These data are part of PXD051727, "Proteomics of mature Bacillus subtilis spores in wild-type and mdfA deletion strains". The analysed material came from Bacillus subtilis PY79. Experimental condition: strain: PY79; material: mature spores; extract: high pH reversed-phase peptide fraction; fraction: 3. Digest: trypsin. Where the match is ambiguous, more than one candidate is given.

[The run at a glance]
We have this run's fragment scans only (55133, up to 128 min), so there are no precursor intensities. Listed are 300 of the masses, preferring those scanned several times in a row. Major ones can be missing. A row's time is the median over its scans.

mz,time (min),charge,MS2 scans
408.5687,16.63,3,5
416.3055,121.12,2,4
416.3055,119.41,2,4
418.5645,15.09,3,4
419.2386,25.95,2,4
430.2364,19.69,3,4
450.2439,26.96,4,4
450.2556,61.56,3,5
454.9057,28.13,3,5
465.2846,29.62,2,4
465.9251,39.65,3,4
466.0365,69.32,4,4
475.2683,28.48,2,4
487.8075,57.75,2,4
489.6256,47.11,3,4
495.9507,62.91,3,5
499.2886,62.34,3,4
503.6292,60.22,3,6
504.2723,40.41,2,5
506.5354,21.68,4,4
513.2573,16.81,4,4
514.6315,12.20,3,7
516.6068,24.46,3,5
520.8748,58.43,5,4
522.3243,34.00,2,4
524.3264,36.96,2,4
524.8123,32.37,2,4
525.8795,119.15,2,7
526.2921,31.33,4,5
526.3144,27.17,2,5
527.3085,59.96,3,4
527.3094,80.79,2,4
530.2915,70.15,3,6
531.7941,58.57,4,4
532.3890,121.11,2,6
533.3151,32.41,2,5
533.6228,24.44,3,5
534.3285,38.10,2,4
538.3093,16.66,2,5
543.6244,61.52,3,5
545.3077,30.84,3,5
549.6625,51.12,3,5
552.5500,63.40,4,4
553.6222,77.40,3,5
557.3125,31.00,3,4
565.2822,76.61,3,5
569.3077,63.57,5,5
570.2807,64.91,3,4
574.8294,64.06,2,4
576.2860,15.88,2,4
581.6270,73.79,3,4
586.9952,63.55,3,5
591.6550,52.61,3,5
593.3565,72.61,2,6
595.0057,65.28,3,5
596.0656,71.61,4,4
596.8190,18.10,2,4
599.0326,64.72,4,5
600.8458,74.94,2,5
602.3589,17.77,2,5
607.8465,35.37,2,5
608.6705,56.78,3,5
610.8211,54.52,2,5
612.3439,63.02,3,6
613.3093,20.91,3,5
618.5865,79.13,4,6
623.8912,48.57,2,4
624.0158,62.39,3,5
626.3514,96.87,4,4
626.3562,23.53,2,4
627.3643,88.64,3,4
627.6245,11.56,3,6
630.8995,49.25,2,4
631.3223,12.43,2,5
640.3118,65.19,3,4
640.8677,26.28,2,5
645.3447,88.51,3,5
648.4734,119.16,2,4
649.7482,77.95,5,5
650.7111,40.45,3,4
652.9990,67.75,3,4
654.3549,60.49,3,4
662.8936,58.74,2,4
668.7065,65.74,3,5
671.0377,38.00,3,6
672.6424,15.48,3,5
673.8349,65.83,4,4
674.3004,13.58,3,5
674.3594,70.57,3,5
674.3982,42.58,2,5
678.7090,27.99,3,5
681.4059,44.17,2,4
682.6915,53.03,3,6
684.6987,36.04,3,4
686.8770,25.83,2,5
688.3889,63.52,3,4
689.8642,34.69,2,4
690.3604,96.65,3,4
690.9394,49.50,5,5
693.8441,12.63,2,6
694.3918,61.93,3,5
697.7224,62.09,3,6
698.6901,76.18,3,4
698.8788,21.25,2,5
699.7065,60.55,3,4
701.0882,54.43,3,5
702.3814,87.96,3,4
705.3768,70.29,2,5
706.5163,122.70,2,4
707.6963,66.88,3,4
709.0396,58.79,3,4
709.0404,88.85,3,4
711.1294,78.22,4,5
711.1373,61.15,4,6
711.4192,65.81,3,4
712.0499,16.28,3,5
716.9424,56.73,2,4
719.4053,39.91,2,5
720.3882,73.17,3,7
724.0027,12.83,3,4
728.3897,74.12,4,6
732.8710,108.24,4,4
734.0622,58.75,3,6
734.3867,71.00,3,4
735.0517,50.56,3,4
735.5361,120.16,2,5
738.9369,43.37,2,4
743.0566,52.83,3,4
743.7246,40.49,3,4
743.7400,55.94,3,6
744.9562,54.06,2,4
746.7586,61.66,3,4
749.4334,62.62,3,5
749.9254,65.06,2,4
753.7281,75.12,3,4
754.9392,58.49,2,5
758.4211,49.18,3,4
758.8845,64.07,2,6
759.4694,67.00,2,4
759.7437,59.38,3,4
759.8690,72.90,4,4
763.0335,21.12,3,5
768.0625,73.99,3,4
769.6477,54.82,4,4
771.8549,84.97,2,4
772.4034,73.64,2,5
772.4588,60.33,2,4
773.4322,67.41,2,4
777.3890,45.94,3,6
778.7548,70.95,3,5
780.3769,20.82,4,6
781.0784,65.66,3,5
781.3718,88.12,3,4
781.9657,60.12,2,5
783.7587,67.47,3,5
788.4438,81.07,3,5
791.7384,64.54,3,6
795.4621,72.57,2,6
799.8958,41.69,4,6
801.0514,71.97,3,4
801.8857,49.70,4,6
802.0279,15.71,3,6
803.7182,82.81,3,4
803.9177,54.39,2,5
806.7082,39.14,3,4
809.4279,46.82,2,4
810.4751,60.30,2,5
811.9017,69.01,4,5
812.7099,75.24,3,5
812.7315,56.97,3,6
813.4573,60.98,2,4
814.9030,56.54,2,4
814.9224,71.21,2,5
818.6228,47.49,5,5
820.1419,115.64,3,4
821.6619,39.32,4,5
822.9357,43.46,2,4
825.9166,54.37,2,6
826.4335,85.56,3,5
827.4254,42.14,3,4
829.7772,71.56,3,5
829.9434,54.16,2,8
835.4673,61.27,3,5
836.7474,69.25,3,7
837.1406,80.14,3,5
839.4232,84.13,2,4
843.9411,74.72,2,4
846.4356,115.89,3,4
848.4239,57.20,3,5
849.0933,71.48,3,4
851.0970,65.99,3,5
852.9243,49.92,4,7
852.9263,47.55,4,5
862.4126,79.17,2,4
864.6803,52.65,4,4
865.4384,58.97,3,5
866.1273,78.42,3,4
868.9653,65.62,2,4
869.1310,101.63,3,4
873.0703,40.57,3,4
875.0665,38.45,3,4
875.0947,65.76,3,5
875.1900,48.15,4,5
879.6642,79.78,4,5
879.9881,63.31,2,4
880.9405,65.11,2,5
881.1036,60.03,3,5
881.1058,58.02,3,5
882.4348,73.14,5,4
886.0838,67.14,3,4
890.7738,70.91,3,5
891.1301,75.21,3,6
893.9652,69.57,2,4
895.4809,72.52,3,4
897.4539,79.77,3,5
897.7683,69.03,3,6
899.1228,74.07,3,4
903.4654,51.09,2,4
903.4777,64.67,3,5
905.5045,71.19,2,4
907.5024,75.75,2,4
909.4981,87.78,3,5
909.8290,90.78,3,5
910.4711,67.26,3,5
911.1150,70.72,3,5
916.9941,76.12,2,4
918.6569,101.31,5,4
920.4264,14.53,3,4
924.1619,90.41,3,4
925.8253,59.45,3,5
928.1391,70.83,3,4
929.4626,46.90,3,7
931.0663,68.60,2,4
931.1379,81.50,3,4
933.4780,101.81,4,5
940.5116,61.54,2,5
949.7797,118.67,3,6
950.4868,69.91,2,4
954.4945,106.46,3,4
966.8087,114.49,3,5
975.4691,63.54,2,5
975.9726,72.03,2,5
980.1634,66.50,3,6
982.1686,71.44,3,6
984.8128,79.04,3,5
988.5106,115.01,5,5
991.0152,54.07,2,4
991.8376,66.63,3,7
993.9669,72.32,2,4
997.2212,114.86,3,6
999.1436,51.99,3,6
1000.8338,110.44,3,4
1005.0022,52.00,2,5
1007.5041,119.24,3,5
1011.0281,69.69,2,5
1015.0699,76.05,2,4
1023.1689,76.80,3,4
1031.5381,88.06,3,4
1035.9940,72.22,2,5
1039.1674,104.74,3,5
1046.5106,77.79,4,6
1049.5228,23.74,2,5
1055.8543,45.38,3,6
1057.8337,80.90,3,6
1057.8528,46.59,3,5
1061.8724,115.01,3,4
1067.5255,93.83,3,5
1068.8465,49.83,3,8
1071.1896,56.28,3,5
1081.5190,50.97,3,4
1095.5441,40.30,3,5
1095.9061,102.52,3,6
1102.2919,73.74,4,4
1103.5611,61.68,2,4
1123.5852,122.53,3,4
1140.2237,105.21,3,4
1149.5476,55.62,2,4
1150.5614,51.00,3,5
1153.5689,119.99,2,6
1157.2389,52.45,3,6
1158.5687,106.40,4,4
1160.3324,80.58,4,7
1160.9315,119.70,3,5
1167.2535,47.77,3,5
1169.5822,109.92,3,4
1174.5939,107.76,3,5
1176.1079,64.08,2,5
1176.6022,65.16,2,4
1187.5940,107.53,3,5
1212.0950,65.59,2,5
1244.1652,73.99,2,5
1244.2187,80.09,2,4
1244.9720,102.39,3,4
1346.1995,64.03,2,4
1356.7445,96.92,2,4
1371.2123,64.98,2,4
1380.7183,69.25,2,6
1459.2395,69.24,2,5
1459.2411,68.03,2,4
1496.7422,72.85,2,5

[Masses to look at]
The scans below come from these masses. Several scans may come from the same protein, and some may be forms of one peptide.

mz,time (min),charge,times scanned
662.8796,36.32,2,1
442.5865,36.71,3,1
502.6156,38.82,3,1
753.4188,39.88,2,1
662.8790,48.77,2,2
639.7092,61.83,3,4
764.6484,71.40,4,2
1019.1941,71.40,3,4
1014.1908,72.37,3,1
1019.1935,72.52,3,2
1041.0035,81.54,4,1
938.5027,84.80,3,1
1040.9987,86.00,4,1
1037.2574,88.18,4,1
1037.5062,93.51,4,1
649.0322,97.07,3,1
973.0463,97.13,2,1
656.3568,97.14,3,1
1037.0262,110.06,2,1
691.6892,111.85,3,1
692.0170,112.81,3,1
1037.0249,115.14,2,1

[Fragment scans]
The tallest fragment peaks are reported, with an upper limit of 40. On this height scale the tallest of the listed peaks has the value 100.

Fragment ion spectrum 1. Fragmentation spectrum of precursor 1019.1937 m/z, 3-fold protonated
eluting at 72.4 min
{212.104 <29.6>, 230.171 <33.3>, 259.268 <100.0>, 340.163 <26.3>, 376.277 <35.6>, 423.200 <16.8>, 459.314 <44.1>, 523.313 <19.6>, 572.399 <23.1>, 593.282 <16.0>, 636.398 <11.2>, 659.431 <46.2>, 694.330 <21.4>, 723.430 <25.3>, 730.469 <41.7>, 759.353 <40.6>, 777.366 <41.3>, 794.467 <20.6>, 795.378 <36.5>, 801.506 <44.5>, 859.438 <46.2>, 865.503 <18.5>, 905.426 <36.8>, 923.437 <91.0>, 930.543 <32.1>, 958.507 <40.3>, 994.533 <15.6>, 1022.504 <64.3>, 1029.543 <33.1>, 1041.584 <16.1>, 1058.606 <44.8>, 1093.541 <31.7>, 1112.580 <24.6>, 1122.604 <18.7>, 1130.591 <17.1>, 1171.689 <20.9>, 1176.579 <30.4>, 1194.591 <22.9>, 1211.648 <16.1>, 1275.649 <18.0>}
Candidates:
  [TMT6plex]-DTM[Oxidation]TTQVATVSPNQTIQEAASLM[Oxidation]K[TMT6plex] (prob. 0.99)
From: CBS domain-containing protein YhcV (yhcV, P54606)
Identified fragments: 212.104 is internal-PN | 230.171 is intact tag | 340.163 is internal-PNQ | 376.277 is y1 | 459.314 is y2-64 | 523.313 is y2 | 572.399 is y3-64 | 593.282 is b3 | 636.398 is y3 | 659.431 is y4-64 | 694.330 is b4 | 723.430 is y4 | 730.469 is y5-64 | 777.366 is b5-18 | 794.467 is y5 | 795.378 is b5 | 801.506 is y6-64 | 859.438 is b6-64 | 865.503 is y6 | 905.426 is b6-18 | 923.437 is b6 | 930.543 is y7-64 | 958.507 is b7-64 | 1022.504 is b7 | 1029.543 is b8-64 | 1058.606 is y8-64 | 1093.541 is b8 | 1122.604 is y8 | 1130.591 is b9-64 | 1171.689 is y9-64 | 1176.579 is b9-18 | 1194.591 is b9 | 1275.649 is b10-18

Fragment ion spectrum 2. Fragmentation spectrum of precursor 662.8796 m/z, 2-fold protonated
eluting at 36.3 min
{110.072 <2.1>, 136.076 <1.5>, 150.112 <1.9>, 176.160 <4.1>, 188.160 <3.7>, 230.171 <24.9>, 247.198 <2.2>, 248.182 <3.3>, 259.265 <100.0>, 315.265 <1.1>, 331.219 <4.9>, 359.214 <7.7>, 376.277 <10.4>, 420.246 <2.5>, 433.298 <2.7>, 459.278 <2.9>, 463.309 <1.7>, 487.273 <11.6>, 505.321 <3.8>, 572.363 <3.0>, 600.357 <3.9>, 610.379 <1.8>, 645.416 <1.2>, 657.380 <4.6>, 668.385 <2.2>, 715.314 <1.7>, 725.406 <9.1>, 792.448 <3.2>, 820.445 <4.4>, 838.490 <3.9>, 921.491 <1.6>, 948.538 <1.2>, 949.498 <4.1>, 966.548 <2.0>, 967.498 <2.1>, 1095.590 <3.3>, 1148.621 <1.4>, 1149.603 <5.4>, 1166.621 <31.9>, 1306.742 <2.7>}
Candidates:
  [TMT6plex]-EQLGYEK[TMT6plex] (prob. 0.99)
From: Putative tRNA-binding protein YtpR (ytpR, O34943)
Identified fragments: 136.076 is Y immonium | 230.171 is intact tag | 331.219 is a1 | 359.214 is b1 | 376.277 is y1 | 459.278 is a2 | 487.273 is b2 | 505.321 is y2 | 572.363 is a3 | 600.357 is b3 | 657.380 is b4 | 668.385 is y3 | 725.406 is y4 | 792.448 is a5 | 820.445 is b5 | 838.490 is y5 | 948.538 is y6-18 | 966.548 is y6

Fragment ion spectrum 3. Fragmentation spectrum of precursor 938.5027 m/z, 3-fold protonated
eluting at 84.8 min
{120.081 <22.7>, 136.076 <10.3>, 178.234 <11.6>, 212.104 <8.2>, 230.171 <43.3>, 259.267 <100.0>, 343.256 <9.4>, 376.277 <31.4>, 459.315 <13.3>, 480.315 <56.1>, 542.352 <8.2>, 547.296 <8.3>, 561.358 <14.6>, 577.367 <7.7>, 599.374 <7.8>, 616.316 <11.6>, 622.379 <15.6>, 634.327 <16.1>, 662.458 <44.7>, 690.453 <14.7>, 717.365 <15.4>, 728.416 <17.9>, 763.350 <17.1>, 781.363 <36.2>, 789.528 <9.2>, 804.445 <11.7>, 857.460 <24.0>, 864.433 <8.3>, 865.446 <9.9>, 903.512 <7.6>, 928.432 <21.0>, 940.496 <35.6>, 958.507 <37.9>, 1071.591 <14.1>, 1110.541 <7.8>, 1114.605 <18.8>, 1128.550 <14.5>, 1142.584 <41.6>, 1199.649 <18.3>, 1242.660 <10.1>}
Candidates:
  [TMT6plex]-VNVGEETLQIVC[Carbamidomethyl]GAPNVDQGQK[TMT6plex] (prob. 0.99)
From: Putative tRNA-binding protein YtpR (ytpR, O34943)
Identified fragments: 230.171 is intact tag | 376.277 is y1 | 542.352 is b3 | 561.358 is y3 | 599.374 is b4 | 728.416 is b5 | 804.445 is y5 | 857.460 is b6 | 903.512 is y6 | 940.496 is b7-18 | 958.507 is b7 | 1071.591 is b8 | 1114.605 is y8 | 1199.649 is b9 | 1242.660 is y10

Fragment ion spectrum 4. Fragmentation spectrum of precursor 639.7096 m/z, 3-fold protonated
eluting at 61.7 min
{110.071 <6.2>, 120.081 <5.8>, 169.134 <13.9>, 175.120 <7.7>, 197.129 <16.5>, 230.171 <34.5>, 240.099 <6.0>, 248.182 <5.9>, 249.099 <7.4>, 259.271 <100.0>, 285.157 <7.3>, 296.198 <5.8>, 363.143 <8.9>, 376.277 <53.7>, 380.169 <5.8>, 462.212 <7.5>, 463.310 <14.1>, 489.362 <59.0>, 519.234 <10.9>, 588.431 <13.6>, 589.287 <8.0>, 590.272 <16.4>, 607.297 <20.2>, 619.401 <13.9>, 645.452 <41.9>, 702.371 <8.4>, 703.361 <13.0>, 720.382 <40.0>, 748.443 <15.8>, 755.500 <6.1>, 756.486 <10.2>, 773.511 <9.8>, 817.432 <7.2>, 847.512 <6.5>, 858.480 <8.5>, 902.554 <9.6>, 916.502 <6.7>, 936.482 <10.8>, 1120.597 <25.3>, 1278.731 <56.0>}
Candidates:
  QHNVGAIPVVEQGVLK[TMT6plex] (prob. 0.99)
From: CBS domain-containing protein YhcV (yhcV, P54606)
Identified fragments: 110.071 is H immonium | 169.134 is internal-PV-28 | 197.129 is internal-PV | 230.171 is intact tag | 249.099 is b2-17 | 285.157 is internal-QGV | 296.198 is internal-PVV | 363.143 is b3-17 | 376.277 is y1 | 380.169 is b3 | 462.212 is b4-17 | 489.362 is y2 | 519.234 is b5-17 | 588.431 is y3 | 589.287 is b6-18 | 590.272 is b6-17 | 607.297 is b6 | 645.452 is y4 | 702.371 is b7-18 | 703.361 is b7-17 | 720.382 is b7 | 756.486 is y5-17 | 773.511 is y5 | 817.432 is b8 | 902.554 is y6 | 916.502 is b9

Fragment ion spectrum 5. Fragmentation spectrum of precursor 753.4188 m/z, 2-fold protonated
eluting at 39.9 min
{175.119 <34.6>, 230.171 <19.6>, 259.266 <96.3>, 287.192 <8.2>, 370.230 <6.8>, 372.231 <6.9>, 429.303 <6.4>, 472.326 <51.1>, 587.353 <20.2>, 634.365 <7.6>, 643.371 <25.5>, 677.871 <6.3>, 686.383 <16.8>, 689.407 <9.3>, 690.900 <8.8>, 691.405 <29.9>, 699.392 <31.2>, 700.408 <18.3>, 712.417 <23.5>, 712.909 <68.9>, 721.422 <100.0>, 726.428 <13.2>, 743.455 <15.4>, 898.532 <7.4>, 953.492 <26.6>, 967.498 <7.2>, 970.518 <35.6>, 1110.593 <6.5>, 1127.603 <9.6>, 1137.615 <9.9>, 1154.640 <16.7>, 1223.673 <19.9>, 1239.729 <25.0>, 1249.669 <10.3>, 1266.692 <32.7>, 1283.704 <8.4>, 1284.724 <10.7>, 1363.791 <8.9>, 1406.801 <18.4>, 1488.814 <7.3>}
Candidates:
  [TMT6plex]-GM[Oxidation]LTDRDIALR (prob. 0.99)
From: CBS domain-containing protein YhcV (yhcV, P54606)
Identified fragments: 175.119 is y1 | 230.171 is intact tag | 287.192 is b1 | 370.230 is b2-64 | 372.231 is y6^2 | 472.326 is y4 | 587.353 is y5 | 699.392 is b5-64 | 721.422 is precursor-64^2 | 726.428 is y6-17 | 743.455 is y6 | 970.518 is b7-64 | 1154.640 is b9-64

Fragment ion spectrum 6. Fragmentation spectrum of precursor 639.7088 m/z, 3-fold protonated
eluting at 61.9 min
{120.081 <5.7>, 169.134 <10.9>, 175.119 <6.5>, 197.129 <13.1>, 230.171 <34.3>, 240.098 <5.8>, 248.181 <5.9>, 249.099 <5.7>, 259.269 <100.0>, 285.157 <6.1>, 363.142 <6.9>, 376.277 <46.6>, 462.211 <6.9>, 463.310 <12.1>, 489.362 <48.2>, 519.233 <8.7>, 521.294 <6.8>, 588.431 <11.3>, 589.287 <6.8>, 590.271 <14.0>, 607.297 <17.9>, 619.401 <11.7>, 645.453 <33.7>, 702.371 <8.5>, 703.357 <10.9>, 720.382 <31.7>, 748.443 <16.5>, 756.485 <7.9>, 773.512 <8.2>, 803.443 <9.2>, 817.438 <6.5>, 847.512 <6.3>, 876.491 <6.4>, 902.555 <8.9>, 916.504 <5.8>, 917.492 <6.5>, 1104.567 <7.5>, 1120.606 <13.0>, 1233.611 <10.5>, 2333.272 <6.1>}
The same precursor as scan 4 and at about the same time. The peaks in common include that scan's b8, b9, y1, y2, y3, y4, y5 and y6.
Candidates:
  QHNVGAIPVVEQGVLK[TMT6plex] (prob. 0.99)
From: CBS domain-containing protein YhcV (yhcV, P54606)
Identified fragments: 169.134 is internal-PV-28 | 197.129 is internal-PV | 230.171 is intact tag | 249.099 is b2-17 | 285.157 is internal-QGV | 363.142 is b3-17 | 376.277 is y1 | 462.211 is b4-17 | 489.362 is y2 | 519.233 is b5-17 | 588.431 is y3 | 589.287 is b6-18 | 590.271 is b6-17 | 607.297 is b6 | 645.453 is y4 | 702.371 is b7-18 | 703.357 is b7-17 | 720.382 is b7 | 756.485 is y5-17 | 773.512 is y5 | 817.438 is b8 | 902.555 is y6 | 916.504 is b9

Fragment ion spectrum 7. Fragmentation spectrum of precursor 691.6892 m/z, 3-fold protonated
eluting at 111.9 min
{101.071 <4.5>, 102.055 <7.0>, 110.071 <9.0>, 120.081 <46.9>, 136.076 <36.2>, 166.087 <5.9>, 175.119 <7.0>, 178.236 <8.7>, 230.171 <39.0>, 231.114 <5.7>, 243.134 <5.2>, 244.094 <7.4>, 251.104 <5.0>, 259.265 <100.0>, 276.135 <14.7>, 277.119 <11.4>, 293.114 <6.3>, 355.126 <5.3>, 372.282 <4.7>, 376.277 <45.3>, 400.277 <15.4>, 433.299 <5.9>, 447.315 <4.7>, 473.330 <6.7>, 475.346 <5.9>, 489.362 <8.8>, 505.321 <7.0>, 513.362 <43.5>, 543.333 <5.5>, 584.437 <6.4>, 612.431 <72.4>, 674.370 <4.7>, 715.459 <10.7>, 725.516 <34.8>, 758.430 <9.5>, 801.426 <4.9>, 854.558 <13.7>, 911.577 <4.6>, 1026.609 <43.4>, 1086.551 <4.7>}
Candidates:
  [TMT6plex]-GILVLEGDYEAGDAFQF (prob. 0.90)
From: Putative tRNA-binding protein YtpR (ytpR, O34943)
Identified fragments: 101.071 is Q immonium | 102.055 is E immonium | 120.081 is F immonium | 136.076 is Y immonium | 166.087 is y1 | 230.171 is intact tag | 243.134 is internal-LE | 244.094 is internal-AGD | 276.135 is y2-18 | 277.119 is y2-17 | 293.114 is internal-YE | 372.282 is a2 | 400.277 is b2 | 513.362 is b3 | 584.437 is a4 | 612.431 is b4 | 725.516 is b5 | 854.558 is b6 | 911.577 is b7 | 1026.609 is b8

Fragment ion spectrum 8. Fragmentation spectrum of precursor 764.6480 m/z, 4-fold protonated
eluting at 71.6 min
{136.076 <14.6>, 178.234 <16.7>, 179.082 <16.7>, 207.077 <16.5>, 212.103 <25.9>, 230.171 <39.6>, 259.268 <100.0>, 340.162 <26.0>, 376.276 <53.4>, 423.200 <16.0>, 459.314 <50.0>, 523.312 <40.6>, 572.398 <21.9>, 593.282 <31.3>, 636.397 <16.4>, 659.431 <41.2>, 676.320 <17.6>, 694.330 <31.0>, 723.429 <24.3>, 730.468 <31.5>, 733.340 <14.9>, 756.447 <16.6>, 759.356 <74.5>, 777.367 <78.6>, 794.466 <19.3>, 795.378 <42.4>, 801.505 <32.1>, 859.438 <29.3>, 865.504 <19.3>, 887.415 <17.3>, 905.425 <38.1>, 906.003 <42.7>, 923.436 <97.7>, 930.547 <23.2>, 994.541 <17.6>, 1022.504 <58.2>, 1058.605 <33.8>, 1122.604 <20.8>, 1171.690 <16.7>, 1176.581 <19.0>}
The same neutral mass as scan 1, in a different charge state. Shared peaks include that scan's b7, y1, y2, y3, y4, y5, y6 and y8.
Candidates:
  [TMT6plex]-DTM[Oxidation]TTQVATVSPNQTIQEAASLM[Oxidation]K[TMT6plex] (prob. 0.99)
From: CBS domain-containing protein YhcV (yhcV, P54606)
Identified fragments: 212.103 is internal-PN | 230.171 is intact tag | 340.162 is internal-PNQ | 376.276 is y1 | 459.314 is y2-64 | 523.312 is y2 | 572.398 is y3-64 | 593.282 is b3 | 636.397 is y3 | 659.431 is y4-64 | 676.320 is b4-18 | 694.330 is b4 | 723.429 is y4 | 730.468 is y5-64 | 777.367 is b5-18 | 794.466 is y5 | 795.378 is b5 | 801.505 is y6-64 | 859.438 is b6-64 | 865.504 is y6 | 905.425 is b6-18 | 923.436 is b6 | 930.547 is y7-64 | 994.541 is y7 | 1022.504 is b7 | 1058.605 is y8-64 | 1122.604 is y8 | 1171.690 is y9-64 | 1176.581 is b9-18

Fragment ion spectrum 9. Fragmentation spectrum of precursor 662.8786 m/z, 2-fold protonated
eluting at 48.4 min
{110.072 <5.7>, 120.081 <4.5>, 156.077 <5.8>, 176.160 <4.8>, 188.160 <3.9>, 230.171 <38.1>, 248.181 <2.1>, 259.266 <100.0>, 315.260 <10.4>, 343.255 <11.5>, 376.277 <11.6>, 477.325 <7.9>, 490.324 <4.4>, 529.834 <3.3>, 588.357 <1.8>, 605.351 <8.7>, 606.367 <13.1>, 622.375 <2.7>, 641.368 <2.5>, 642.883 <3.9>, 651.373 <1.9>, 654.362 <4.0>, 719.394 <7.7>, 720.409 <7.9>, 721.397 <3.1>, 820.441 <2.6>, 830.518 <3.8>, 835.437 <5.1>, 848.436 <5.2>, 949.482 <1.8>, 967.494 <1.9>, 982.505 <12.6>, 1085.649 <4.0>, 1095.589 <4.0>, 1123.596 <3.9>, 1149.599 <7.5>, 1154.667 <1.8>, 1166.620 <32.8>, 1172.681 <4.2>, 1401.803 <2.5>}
Candidates:
  [TMT6plex]-IFDNETK[TMT6plex] (prob. 0.99)
From: Putative tRNA-binding protein YtpR (ytpR, O34943) (or a close relative)
Identified fragments: 120.081 is F immonium | 230.171 is intact tag | 315.260 is a1 | 343.255 is b1 | 376.277 is y1 | 477.325 is y2 | 490.324 is b2 | 588.357 is y3-18 | 605.351 is b3 | 606.367 is y3 | 654.362 is precursor-17^2 | 719.394 is b4 | 720.409 is y4 | 820.441 is a5 | 835.437 is y5 | 848.436 is b5 | 949.482 is b6 | 982.505 is y6

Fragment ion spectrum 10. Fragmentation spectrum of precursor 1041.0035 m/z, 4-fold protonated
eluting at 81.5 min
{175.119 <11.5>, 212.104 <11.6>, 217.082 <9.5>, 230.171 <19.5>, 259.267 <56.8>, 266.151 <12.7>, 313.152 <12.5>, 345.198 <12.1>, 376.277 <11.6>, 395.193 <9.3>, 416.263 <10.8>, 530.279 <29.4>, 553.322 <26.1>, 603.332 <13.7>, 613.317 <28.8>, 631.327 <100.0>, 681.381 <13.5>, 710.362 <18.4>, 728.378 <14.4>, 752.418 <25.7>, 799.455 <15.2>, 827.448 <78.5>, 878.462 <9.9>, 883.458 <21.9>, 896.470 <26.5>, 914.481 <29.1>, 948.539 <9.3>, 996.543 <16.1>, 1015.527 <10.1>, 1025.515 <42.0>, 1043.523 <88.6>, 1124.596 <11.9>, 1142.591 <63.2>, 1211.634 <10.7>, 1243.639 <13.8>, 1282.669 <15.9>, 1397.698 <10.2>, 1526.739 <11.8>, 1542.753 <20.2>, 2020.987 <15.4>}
Candidates:
  [TMT6plex]-DGQTPVSEVM[Oxidation]STELVSGNPNM[Oxidation]SLEDASQLMAQHQIR (prob. 0.99)
From: CBS domain-containing protein YhcV (yhcV, P54606)
Identified fragments: 175.119 is y1 | 212.104 is internal-NP | 217.082 is internal-SE | 230.171 is intact tag | 345.198 is b1 | 416.263 is y3 | 530.279 is b3 | 553.322 is y4 | 603.332 is a4 | 613.317 is b4-18 | 631.327 is b4 | 681.381 is y5 | 710.362 is b5-18 | 728.378 is b5 | 752.418 is y6 | 799.455 is a6 | 827.448 is b6 | 883.458 is y7 | 896.470 is b7-18 | 914.481 is b7 | 996.543 is y8 | 1015.527 is a8 | 1025.515 is b8-18 | 1043.523 is b8 | 1124.596 is y9 | 1142.591 is b9 | 1211.634 is y10 | 1282.669 is y11 | 1397.698 is y12 | 1526.739 is y13 | 1542.753 is b13-64 | 2020.987 is y18-64

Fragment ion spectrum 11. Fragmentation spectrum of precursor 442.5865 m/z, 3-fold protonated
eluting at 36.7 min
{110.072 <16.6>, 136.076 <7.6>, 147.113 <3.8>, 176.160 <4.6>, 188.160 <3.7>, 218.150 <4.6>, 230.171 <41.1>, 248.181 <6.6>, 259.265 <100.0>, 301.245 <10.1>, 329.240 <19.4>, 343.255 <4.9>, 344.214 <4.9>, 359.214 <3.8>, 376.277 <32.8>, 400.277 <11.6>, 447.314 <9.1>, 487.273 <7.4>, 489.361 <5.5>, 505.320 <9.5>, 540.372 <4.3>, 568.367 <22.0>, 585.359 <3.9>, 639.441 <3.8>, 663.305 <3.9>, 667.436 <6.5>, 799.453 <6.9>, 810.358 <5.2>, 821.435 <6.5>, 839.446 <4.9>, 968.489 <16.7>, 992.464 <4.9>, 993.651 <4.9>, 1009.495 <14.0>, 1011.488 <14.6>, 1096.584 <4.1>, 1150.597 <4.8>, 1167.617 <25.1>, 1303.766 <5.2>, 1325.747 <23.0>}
Candidates:
  [TMT6plex]-EQLGYEK[TMT6plex] as its M+1 isotope (prob. 0.55)
From: Putative tRNA-binding protein YtpR (ytpR, O34943), if the peptide is right
Identified fragments: 136.076 is Y immonium | 230.171 is intact tag | 359.214 is b1 | 376.277 is y1 | 487.273 is b2 | 505.320 is y2

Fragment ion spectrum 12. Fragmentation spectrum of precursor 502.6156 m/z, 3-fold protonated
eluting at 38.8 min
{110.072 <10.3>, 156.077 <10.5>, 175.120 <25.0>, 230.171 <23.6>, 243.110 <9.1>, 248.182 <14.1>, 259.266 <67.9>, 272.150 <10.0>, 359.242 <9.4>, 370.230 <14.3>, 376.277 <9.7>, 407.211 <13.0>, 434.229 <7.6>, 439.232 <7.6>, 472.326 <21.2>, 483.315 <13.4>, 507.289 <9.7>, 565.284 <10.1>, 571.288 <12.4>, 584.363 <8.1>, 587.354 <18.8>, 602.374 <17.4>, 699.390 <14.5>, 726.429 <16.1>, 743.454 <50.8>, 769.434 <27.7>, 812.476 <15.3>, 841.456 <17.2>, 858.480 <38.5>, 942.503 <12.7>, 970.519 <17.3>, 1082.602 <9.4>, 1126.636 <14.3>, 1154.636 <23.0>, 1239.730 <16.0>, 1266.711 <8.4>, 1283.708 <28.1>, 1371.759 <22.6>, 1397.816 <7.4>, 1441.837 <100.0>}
The same neutral mass as scan 5, at another charge. Shared peaks include that scan's y1, y4, y5 and y6.
Candidates:
  [TMT6plex]-GM[Oxidation]LTDRDIALR (prob. 0.99)
From: CBS domain-containing protein YhcV (yhcV, P54606)
Identified fragments: 175.120 is y1 | 230.171 is intact tag | 359.242 is y3 | 370.230 is b2-64 | 434.229 is b2 | 472.326 is y4 | 483.315 is b3-64 | 584.363 is b4-64 | 587.354 is y5 | 699.390 is b5-64 | 726.429 is y6-17 | 743.454 is y6 | 841.456 is y7-17 | 858.480 is y7 | 942.503 is y8-17 | 970.519 is b7-64 | 1154.636 is b9-64

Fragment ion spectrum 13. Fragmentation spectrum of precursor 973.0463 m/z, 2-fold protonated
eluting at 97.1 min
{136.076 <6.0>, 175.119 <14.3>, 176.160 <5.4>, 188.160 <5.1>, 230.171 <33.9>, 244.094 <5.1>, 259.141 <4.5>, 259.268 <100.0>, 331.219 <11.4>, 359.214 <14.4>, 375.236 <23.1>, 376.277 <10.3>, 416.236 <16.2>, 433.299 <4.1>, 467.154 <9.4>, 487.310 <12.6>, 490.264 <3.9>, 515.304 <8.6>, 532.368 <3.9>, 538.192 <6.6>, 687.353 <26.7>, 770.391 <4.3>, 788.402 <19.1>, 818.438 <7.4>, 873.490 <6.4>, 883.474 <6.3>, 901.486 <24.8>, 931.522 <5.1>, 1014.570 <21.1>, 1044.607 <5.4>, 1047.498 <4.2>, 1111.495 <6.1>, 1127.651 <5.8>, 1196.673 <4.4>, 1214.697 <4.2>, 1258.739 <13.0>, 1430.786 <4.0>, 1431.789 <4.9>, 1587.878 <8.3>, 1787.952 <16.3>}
Candidates:
  [TMT6plex]-EGVGDTLLISLQDVTR (prob. 0.99)
From: Putative tRNA-binding protein YtpR (ytpR, O34943)
Identified fragments: 175.119 is y1 | 230.171 is intact tag | 244.094 is internal-QD | 259.141 is y2-17 | 331.219 is a1 | 359.214 is b1 | 375.236 is y3 | 416.236 is b2 | 487.310 is a3 | 490.264 is y4 | 515.304 is b3 | 687.353 is b5 | 770.391 is b6-18 | 788.402 is b6 | 818.438 is y7 | 873.490 is a7 | 883.474 is b7-18 | 901.486 is b7 | 931.522 is y8 | 1014.570 is b8 | 1044.607 is y9 | 1127.651 is b9 | 1196.673 is b10-18 | 1214.697 is b10 | 1258.739 is y11 | 1430.786 is y13 | 1431.789 is y13 M+1

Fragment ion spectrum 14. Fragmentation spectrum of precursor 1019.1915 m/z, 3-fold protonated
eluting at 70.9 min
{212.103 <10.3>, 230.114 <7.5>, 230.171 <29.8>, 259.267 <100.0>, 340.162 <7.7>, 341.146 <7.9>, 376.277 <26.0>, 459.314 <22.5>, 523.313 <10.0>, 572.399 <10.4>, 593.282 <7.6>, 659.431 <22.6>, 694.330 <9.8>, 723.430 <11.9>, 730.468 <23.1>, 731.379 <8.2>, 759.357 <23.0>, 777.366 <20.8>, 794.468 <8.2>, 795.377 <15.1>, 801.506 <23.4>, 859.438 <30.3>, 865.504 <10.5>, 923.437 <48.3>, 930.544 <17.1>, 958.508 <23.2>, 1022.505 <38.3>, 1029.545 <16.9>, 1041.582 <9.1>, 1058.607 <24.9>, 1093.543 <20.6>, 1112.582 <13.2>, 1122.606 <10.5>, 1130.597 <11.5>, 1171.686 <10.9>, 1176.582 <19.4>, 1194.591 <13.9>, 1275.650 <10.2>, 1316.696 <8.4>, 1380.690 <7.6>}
Same precursor as scan 1, but 2 min earlier. Shared peaks include scan 1's b8, b9, y1, y2, y4, y5, y6 and y8.
Candidates:
  [TMT6plex]-DTM[Oxidation]TTQVATVSPNQTIQEAASLM[Oxidation]K[TMT6plex] (prob. 0.99)
From: CBS domain-containing protein YhcV (yhcV, P54606)
Identified fragments: 212.103 is internal-AAS-18 | 230.114 is internal-AAS | 230.171 is intact tag | 340.162 is internal-PNQ | 376.277 is y1 | 459.314 is y2-64 | 523.313 is y2 | 572.399 is y3-64 | 593.282 is b3 | 659.431 is y4-64 | 694.330 is b4 | 723.430 is y4 | 730.468 is y5-64 | 731.379 is b5-64 | 777.366 is b5-18 | 794.468 is y5 | 795.377 is b5 | 801.506 is y6-64 | 859.438 is b6-64 | 865.504 is y6 | 923.437 is b6 | 930.544 is y7-64 | 958.508 is b7-64 | 1022.505 is b7 | 1029.545 is b8-64 | 1058.607 is y8-64 | 1093.543 is b8 | 1122.606 is y8 | 1130.597 is b9-64 | 1171.686 is y9-64 | 1176.582 is b9-18 | 1194.591 is b9 | 1275.650 is b10-18 | 1316.696 is b11-64 | 1380.690 is b11

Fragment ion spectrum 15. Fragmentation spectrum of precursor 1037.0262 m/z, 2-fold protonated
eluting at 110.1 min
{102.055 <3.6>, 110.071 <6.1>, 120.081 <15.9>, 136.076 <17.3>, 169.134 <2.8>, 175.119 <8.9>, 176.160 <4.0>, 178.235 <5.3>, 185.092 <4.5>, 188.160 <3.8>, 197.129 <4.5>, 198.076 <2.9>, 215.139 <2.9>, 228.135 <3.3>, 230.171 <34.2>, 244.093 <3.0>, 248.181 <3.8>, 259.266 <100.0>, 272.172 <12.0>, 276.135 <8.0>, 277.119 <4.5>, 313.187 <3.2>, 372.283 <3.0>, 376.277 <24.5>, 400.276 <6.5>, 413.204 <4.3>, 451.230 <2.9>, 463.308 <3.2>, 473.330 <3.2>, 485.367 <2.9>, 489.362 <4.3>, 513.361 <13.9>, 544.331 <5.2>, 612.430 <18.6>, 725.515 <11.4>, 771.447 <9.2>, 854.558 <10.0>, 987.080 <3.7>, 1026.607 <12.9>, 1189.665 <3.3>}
Same neutral mass as scan 7, at another charge, but 2 min earlier. Recurring here: scan 7's b2, b3, b4, b5, b6 and b8.
Candidates:
  [TMT6plex]-GILVLEGDYEAGDAFQF (prob. 0.90)
From: Putative tRNA-binding protein YtpR (ytpR, O34943)
Identified fragments: 102.055 is E immonium | 120.081 is F immonium | 136.076 is Y immonium | 230.171 is intact tag | 244.093 is internal-AGD | 276.135 is y2-18 | 277.119 is y2-17 | 372.283 is a2 | 400.276 is b2 | 485.367 is a3 | 513.361 is b3 | 612.430 is b4 | 725.515 is b5 | 854.558 is b6 | 1026.607 is b8 | 1189.665 is b9

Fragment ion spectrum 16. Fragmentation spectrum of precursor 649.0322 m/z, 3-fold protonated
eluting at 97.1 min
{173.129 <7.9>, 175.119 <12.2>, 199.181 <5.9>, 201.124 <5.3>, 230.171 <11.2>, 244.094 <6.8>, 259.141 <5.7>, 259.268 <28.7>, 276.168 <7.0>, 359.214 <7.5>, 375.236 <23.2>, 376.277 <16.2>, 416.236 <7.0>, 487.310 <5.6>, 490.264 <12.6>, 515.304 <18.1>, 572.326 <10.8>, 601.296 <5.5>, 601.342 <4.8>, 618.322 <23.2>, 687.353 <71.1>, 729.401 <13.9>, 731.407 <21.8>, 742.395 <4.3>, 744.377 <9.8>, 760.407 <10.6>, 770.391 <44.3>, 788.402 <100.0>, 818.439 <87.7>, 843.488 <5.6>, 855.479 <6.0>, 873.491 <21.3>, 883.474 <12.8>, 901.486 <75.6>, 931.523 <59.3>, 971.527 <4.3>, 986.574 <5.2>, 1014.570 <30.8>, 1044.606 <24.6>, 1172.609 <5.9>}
The same neutral mass as scan 13, at another charge and at about the same time. The peaks in common include scan 13's b7, b8, y1, y3, y4, y7, y8 and y9.
Candidates:
  [TMT6plex]-EGVGDTLLISLQDVTR (prob. 0.99)
From: Putative tRNA-binding protein YtpR (ytpR, O34943)
Identified fragments: 173.129 is internal-IS-28 | 175.119 is y1 | 201.124 is internal-IS | 230.171 is intact tag | 244.094 is internal-QD | 259.141 is y2-17 | 276.168 is y2 | 359.214 is b1 | 375.236 is y3 | 416.236 is b2 | 487.310 is a3 | 490.264 is y4 | 515.304 is b3 | 572.326 is b4 | 601.296 is y5-17 | 618.322 is y5 | 687.353 is b5 | 731.407 is y6 | 760.407 is a6 | 770.391 is b6-18 | 788.402 is b6 | 818.439 is y7 | 873.491 is a7 | 883.474 is b7-18 | 901.486 is b7 | 931.523 is y8 | 986.574 is a8 | 1014.570 is b8 | 1044.606 is y9

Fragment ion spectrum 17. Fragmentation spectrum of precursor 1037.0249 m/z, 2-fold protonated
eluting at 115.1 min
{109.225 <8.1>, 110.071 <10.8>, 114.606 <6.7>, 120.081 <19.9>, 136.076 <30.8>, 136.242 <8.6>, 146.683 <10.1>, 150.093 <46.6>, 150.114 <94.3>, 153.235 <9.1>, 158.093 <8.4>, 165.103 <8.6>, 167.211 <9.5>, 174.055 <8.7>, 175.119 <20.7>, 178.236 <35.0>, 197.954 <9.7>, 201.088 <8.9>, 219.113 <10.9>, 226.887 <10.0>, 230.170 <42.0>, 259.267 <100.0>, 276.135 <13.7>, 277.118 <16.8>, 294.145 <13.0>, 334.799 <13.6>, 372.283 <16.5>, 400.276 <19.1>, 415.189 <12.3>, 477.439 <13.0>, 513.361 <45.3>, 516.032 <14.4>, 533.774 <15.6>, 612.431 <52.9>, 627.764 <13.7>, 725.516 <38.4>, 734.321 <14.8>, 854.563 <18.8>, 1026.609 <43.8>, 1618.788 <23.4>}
The same precursor as scan 15, but 5 min later. Shared peaks include that scan's b2, b3, b4, b5, b6 and b8.
Candidates:
  [TMT6plex]-GILVLEGDYEAGDAFQF (prob. 0.90)
From: Putative tRNA-binding protein YtpR (ytpR, O34943)
Identified fragments: 120.081 is F immonium | 136.076 is Y immonium | 230.170 is intact tag | 276.135 is y2-18 | 277.118 is y2-17 | 294.145 is y2 | 372.283 is a2 | 400.276 is b2 | 513.361 is b3 | 612.431 is b4 | 725.516 is b5 | 854.563 is b6 | 1026.609 is b8

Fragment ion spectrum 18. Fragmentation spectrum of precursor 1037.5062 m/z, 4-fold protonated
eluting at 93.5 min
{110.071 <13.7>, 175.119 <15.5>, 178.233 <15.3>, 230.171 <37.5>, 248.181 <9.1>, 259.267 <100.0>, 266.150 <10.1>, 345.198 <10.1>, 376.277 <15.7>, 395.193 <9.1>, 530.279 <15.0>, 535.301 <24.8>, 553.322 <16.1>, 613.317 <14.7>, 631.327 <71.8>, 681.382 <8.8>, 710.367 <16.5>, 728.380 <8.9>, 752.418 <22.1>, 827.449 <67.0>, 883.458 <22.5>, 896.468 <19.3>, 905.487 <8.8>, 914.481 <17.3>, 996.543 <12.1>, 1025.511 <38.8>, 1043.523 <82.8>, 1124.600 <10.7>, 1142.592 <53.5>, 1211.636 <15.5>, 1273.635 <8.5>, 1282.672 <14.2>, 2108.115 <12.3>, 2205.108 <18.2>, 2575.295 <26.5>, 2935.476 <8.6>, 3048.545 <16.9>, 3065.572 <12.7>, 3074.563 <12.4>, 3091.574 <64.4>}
Candidates:
  [TMT6plex]-DGQTPVSEVMSTELVSGNPNM[Oxidation]SLEDASQLMAQHQIR as its M+2 isotope (prob. 0.85)
  [TMT6plex]-DGQTPVSEVM[Oxidation]STELVSGNPNMSLEDASQLMAQHQIR as its M+2 isotope (prob. 0.05)
Same sequence; the site is what is uncertain.
From: CBS domain-containing protein YhcV (yhcV, P54606)
Identified fragments for the leading candidate: 110.071 is H immonium | 175.119 is y1 | 230.171 is intact tag | 345.198 is b1 | 530.279 is b3 | 553.322 is y4 | 613.317 is b4-18 | 631.327 is b4 | 681.382 is y5 | 710.367 is b5-18 | 728.380 is b5 | 752.418 is y6 | 827.449 is b6 | 883.458 is y7 | 896.468 is b7-18 | 914.481 is b7 | 996.543 is y8 | 1025.511 is b8-18 | 1043.523 is b8 | 1124.600 is y9 | 1142.592 is b9 | 1211.636 is y10 | 1273.635 is b10 | 1282.672 is y11

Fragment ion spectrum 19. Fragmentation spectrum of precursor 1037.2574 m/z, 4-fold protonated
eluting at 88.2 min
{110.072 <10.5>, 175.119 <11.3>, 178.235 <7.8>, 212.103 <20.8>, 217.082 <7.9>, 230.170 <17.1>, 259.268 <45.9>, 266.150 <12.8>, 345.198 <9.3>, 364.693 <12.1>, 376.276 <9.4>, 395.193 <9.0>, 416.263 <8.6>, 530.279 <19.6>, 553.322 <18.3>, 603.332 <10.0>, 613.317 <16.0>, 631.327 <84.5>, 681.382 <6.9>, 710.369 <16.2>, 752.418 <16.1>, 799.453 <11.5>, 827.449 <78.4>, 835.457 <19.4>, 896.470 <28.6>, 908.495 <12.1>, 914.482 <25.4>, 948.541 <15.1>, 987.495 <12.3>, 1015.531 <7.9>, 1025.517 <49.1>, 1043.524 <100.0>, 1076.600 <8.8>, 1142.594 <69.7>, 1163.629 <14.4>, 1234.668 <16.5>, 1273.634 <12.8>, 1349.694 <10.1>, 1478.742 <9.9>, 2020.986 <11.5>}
Candidates:
  [TMT6plex]-DGQTPVSEVMSTELVSGNPNMSLEDASQLM[Oxidation]AQHQIR as its M+1 isotope (prob. 0.40)
  [TMT6plex]-DGQTPVSEVMSTELVSGNPNM[Oxidation]SLEDASQLMAQHQIR as its M+1 isotope (prob. 0.40)
Same sequence; the site is what is uncertain.
From: CBS domain-containing protein YhcV (yhcV, P54606), if the peptide is right
Identified fragments for the leading candidate: 110.072 is H immonium | 175.119 is y1 | 212.103 is internal-NP | 217.082 is internal-SE | 230.170 is intact tag | 345.198 is b1 | 416.263 is y3 | 530.279 is b3 | 553.322 is y4 | 603.332 is a4 | 613.317 is b4-18 | 631.327 is b4 | 681.382 is y5 | 710.369 is b5-18 | 752.418 is y6 | 799.453 is a6 | 827.449 is b6 | 835.457 is y7-64 | 896.470 is b7-18 | 914.482 is b7 | 948.541 is y8-64 | 1015.531 is a8 | 1025.517 is b8-18 | 1043.524 is b8 | 1076.600 is y9-64 | 1142.594 is b9 | 1163.629 is y10-64 | 1234.668 is y11-64 | 1273.634 is b10 | 1349.694 is y12-64 | 1478.742 is y13-64 | 2020.986 is y18-64

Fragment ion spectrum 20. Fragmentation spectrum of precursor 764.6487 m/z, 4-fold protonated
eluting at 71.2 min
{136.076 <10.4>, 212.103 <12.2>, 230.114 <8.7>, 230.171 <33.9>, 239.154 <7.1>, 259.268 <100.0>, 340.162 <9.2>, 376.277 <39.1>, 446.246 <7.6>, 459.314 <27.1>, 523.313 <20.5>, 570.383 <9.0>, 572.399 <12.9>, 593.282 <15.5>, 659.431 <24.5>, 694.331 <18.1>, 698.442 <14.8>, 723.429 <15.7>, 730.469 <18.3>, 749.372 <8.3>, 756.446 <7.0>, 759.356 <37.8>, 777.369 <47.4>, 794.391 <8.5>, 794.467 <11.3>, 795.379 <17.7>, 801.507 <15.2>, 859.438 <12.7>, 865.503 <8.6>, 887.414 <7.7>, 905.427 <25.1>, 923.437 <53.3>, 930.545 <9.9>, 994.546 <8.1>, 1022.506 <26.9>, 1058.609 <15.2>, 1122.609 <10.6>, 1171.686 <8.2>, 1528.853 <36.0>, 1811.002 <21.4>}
The same precursor as scan 8 and at about the same time. The peaks in common include that scan's b7, y1, y2, y4, y5, y6, y7 and y8.
Candidates:
  [TMT6plex]-DTM[Oxidation]TTQVATVSPNQTIQEAASLM[Oxidation]K[TMT6plex] (prob. 0.99)
From: CBS domain-containing protein YhcV (yhcV, P54606)
Identified fragments: 212.103 is internal-PN | 230.114 is internal-TQ | 230.171 is intact tag | 340.162 is internal-PNQ | 376.277 is y1 | 446.246 is b2 | 459.314 is y2-64 | 523.313 is y2 | 572.399 is y3-64 | 593.282 is b3 | 659.431 is y4-64 | 694.331 is b4 | 723.429 is y4 | 730.469 is y5-64 | 777.369 is b5-18 | 794.467 is y5 | 795.379 is b5 | 801.507 is y6-64 | 859.438 is b6-64 | 865.503 is y6 | 905.427 is b6-18 | 923.437 is b6 | 930.545 is y7-64 | 994.546 is y7 | 1022.506 is b7 | 1058.609 is y8-64 | 1122.609 is y8 | 1171.686 is y9-64

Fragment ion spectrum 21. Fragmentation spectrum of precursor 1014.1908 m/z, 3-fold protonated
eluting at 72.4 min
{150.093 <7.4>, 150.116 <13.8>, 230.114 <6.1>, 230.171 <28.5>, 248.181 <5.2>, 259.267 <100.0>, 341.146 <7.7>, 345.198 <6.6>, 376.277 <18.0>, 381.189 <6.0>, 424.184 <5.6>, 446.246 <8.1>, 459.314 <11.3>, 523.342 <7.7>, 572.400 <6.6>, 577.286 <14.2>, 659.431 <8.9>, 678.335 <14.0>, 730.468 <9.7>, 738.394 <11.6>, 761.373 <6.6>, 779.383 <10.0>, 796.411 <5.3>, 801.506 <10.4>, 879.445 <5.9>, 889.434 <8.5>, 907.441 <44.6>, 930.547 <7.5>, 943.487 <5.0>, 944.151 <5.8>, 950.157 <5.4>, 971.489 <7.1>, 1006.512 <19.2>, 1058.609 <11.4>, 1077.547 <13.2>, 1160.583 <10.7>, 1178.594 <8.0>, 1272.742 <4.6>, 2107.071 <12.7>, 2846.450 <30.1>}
Candidates:
  [TMT6plex]-DTMTTQVATVSPN[Deamidated]QTIQEAASLM[Oxidation]K[TMT6plex] (prob. 0.55)
  [TMT6plex]-DTMTTQVATVSPNQ[Deamidated]TIQEAASLM[Oxidation]K[TMT6plex] (prob. 0.15)
  [TMT6plex]-DTMTTQVATVSPNQTIQ[Deamidated]EAASLM[Oxidation]K[TMT6plex] (prob. 0.10)
  [TMT6plex]-DTMTTQVATVSPNQTIQEAASLM[Oxidation]K[TMT6plex] as its M+1 isotope (prob. 0.10)
Either deamidation, or the instrument picked a heavier isotope.
From: CBS domain-containing protein YhcV (yhcV, P54606)
Identified fragments for the leading candidate: 230.114 is internal-AAS | 230.171 is intact tag | 341.146 is internal-PN[Deamidated]Q | 345.198 is b1 | 376.277 is y1 | 446.246 is b2 | 459.314 is y2-64 | 572.400 is y3-64 | 577.286 is b3 | 659.431 is y4-64 | 678.335 is b4 | 730.468 is y5-64 | 761.373 is b5-18 | 779.383 is b5 | 801.506 is y6-64 | 879.445 is a6 | 889.434 is b6-18 | 907.441 is b6 | 930.547 is y7-64 | 1006.512 is b7 | 1058.609 is y8-64 | 1077.547 is b8 | 1160.583 is b9-18 | 1178.594 is b9 | 1272.742 is y10-64

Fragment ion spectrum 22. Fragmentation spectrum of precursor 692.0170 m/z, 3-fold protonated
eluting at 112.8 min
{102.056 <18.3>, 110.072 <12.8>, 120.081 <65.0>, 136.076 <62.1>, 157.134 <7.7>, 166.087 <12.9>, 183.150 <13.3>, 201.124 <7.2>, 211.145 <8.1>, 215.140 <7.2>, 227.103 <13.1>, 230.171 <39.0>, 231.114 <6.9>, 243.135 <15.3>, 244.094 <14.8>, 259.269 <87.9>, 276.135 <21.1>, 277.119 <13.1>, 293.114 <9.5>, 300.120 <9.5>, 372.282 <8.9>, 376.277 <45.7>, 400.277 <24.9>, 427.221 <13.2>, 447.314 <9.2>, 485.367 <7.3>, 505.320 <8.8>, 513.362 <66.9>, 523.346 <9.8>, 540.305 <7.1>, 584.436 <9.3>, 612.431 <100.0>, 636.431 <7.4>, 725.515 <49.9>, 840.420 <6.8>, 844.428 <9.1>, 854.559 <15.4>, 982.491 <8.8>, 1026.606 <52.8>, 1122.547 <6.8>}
Candidates:
  [TMT6plex]-GILVLEGDYEAGDAFQF as its M+1 isotope (prob. 0.90)
From: Putative tRNA-binding protein YtpR (ytpR, O34943)
Identified fragments: 102.056 is E immonium | 120.081 is F immonium | 136.076 is Y immonium | 166.087 is y1 | 215.140 is internal-LE-28 | 230.171 is intact tag | 243.135 is internal-LE | 244.094 is internal-AGD | 276.135 is y2-18 | 277.119 is y2-17 | 293.114 is internal-YE | 372.282 is a2 | 400.277 is b2 | 485.367 is a3 | 513.362 is b3 | 584.436 is a4 | 612.431 is b4 | 725.515 is b5 | 854.559 is b6 | 1026.606 is b8

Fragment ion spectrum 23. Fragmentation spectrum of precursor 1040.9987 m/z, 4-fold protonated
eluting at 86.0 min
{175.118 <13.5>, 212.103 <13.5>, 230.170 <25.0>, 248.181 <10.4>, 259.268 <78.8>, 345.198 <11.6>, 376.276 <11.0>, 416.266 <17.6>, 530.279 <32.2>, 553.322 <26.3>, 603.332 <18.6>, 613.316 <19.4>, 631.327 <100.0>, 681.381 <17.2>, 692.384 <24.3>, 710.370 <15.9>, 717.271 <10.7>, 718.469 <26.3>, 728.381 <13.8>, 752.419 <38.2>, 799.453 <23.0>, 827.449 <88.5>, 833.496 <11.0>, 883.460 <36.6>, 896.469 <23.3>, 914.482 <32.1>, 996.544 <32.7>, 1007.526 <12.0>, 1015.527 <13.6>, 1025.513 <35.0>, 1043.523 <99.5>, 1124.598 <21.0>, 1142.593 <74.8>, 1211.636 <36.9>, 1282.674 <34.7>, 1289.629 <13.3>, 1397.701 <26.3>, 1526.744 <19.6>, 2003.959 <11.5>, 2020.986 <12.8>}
Same precursor as scan 10, but 4 min later. Recurring here: that scan's y6, y7, y8, y9, y10, y11, y12 and y13.
Candidates:
  [TMT6plex]-DGQTPVSEVM[Oxidation]STELVSGNPNM[Oxidation]SLEDASQLMAQHQIR (prob. 0.99)
From: CBS domain-containing protein YhcV (yhcV, P54606)
Identified fragments: 175.118 is y1 | 212.103 is internal-NP | 230.170 is intact tag | 345.198 is b1 | 416.266 is y3 | 530.279 is b3 | 553.322 is y4 | 603.332 is a4 | 613.316 is b4-18 | 631.327 is b4 | 681.381 is y5 | 710.370 is b5-18 | 728.381 is b5 | 752.419 is y6 | 799.453 is a6 | 827.449 is b6 | 883.460 is y7 | 896.469 is b7-18 | 914.482 is b7 | 996.544 is y8 | 1015.527 is a8 | 1025.513 is b8-18 | 1043.523 is b8 | 1124.598 is y9 | 1142.593 is b9 | 1211.636 is y10 | 1282.674 is y11 | 1289.629 is b10 | 1397.701 is y12 | 1526.744 is y13 | 2020.986 is y18-64

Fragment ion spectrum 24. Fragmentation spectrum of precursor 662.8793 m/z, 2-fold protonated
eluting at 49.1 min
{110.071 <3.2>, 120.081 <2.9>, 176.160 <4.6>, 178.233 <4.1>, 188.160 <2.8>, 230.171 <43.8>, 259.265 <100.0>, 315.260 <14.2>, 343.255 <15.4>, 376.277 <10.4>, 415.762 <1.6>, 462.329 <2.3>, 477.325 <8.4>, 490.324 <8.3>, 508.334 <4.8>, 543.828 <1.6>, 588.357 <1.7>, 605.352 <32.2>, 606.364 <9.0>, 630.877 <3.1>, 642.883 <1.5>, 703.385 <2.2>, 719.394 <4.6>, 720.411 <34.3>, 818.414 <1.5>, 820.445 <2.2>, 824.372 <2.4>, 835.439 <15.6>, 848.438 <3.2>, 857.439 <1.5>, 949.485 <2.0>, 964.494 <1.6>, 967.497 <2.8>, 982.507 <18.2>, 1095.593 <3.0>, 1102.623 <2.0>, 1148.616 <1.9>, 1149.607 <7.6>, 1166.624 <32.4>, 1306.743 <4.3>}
The same precursor as scan 9. The peaks in common include scan 9's b5, b6, y1, y2, y3, y4, y5 and y6.
Candidates:
  [TMT6plex]-IFDNETK[TMT6plex] (prob. 0.99)
From: Putative tRNA-binding protein YtpR (ytpR, O34943) (or a close relative)
Identified fragments: 120.081 is F immonium | 230.171 is intact tag | 315.260 is a1 | 343.255 is b1 | 376.277 is y1 | 462.329 is a2 | 477.325 is y2 | 490.324 is b2 | 588.357 is y3-18 | 605.352 is b3 | 606.364 is y3 | 703.385 is y4-17 | 719.394 is b4 | 720.411 is y4 | 818.414 is y5-17 | 820.445 is a5 | 835.439 is y5 | 848.438 is b5 | 949.485 is b6 | 964.494 is y6-18 | 982.507 is y6

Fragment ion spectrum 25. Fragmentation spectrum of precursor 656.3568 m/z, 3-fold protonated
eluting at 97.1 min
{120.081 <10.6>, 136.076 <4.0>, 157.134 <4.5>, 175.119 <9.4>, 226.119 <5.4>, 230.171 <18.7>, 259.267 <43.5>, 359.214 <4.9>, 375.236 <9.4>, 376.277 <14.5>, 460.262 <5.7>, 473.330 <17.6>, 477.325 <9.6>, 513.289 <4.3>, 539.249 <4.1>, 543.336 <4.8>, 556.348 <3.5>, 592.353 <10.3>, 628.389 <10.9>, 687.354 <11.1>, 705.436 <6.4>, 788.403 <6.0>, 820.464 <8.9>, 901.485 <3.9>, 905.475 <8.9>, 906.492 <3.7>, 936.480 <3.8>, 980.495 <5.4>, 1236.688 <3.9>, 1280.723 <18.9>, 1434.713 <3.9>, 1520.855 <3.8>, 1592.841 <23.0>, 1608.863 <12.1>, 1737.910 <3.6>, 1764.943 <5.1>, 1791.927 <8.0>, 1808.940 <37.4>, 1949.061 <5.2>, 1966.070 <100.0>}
Candidates:
  [TMT6plex]-EGVGDTLLISLQDVTR with a sodium ion in place of a proton (+21.982 Da); the site is not settled (prob. 0.40)
From: Putative tRNA-binding protein YtpR (ytpR, O34943), if the peptide is right
Identified fragments: 175.119 is y1 | 230.171 is intact tag | 359.214 is b1 | 375.236 is y3 | 687.354 is b5 | 788.403 is b6 | 901.485 is b7 | 936.480 is y8-17 | 1280.723 is y11 | 1592.841 is b13 | 1608.863 is y15

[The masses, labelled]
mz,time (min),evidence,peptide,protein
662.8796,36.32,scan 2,[TMT6plex]-EQLGYEK[TMT6plex],ytpR
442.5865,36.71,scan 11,[TMT6plex]-EQLGYEK[TMT6plex] as its M+1 isotope (uncertain),"ytpR, if the peptide is right"
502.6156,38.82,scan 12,[TMT6plex]-GM[Oxidation]LTDRDIALR,yhcV
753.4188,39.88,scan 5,[TMT6plex]-GM[Oxidation]LTDRDIALR,yhcV
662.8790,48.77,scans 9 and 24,[TMT6plex]-IFDNETK[TMT6plex],ytpR (or a close relative)
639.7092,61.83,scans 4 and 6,QHNVGAIPVVEQGVLK[TMT6plex],yhcV
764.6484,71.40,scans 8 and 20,[TMT6plex]-DTM[Oxidation]TTQVATVSPNQTIQEAASLM[Oxidation]K[TMT6plex],yhcV
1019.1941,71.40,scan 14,[TMT6plex]-DTM[Oxidation]TTQVATVSPNQTIQEAASLM[Oxidation]K[TMT6plex],yhcV
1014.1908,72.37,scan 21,[TMT6plex]-DTMTTQVATVSPN[Deamidated]QTIQEAASLM[Oxidation]K[TMT6plex] (uncertain),yhcV
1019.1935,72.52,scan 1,[TMT6plex]-DTM[Oxidation]TTQVATVSPNQTIQEAASLM[Oxidation]K[TMT6plex],yhcV
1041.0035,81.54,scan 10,[TMT6plex]-DGQTPVSEVM[Oxidation]STELVSGNPNM[Oxidation]SLEDASQLMAQHQIR,yhcV
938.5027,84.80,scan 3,[TMT6plex]-VNVGEETLQIVC[Carbamidomethyl]GAPNVDQGQK[TMT6plex],ytpR
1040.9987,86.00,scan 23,[TMT6plex]-DGQTPVSEVM[Oxidation]STELVSGNPNM[Oxidation]SLEDASQLMAQHQIR,yhcV
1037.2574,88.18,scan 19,[TMT6plex]-DGQTPVSEVMSTELVSGNPNMSLEDASQLM[Oxidation]AQHQIR as its M+1 isotope (only a guess),"yhcV, if the peptide is right"
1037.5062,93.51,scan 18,[TMT6plex]-DGQTPVSEVMSTELVSGNPNM[Oxidation]SLEDASQLMAQHQIR as its M+2 isotope (site uncertain),yhcV
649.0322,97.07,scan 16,[TMT6plex]-EGVGDTLLISLQDVTR,ytpR
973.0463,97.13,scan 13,[TMT6plex]-EGVGDTLLISLQDVTR,ytpR
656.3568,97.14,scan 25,"[TMT6plex]-EGVGDTLLISLQDVTR and a sodium ion in place of a proton (+21.982 Da), position not fixed by the fragments (only a guess)","ytpR, if the peptide is right"
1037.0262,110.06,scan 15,[TMT6plex]-GILVLEGDYEAGDAFQF,ytpR
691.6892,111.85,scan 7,[TMT6plex]-GILVLEGDYEAGDAFQF,ytpR
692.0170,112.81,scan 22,[TMT6plex]-GILVLEGDYEAGDAFQF as its M+1 isotope,ytpR
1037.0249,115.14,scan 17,[TMT6plex]-GILVLEGDYEAGDAFQF,ytpR

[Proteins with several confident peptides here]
- Scans 1, 4, 5, 6, 8, 10, 12, 14, 18, 20, 21 and 23: 4 peptides of CBS domain-containing protein YhcV (yhcV, P54606). These scans cover residues 6-56 and 63-98 of its 140 residues. Scan 19 may belong here too.
- Scans 2, 3, 7, 9, 13, 15, 16, 17, 22 and 24: 5 peptides of Putative tRNA-binding protein YtpR (ytpR, O34943). These scans cover residues 8-30, 37-43, 118-139 and 185-201 of its 201 residues. 1 of the peptides could also come from a close relative. Scans 11 and 25 may belong here too.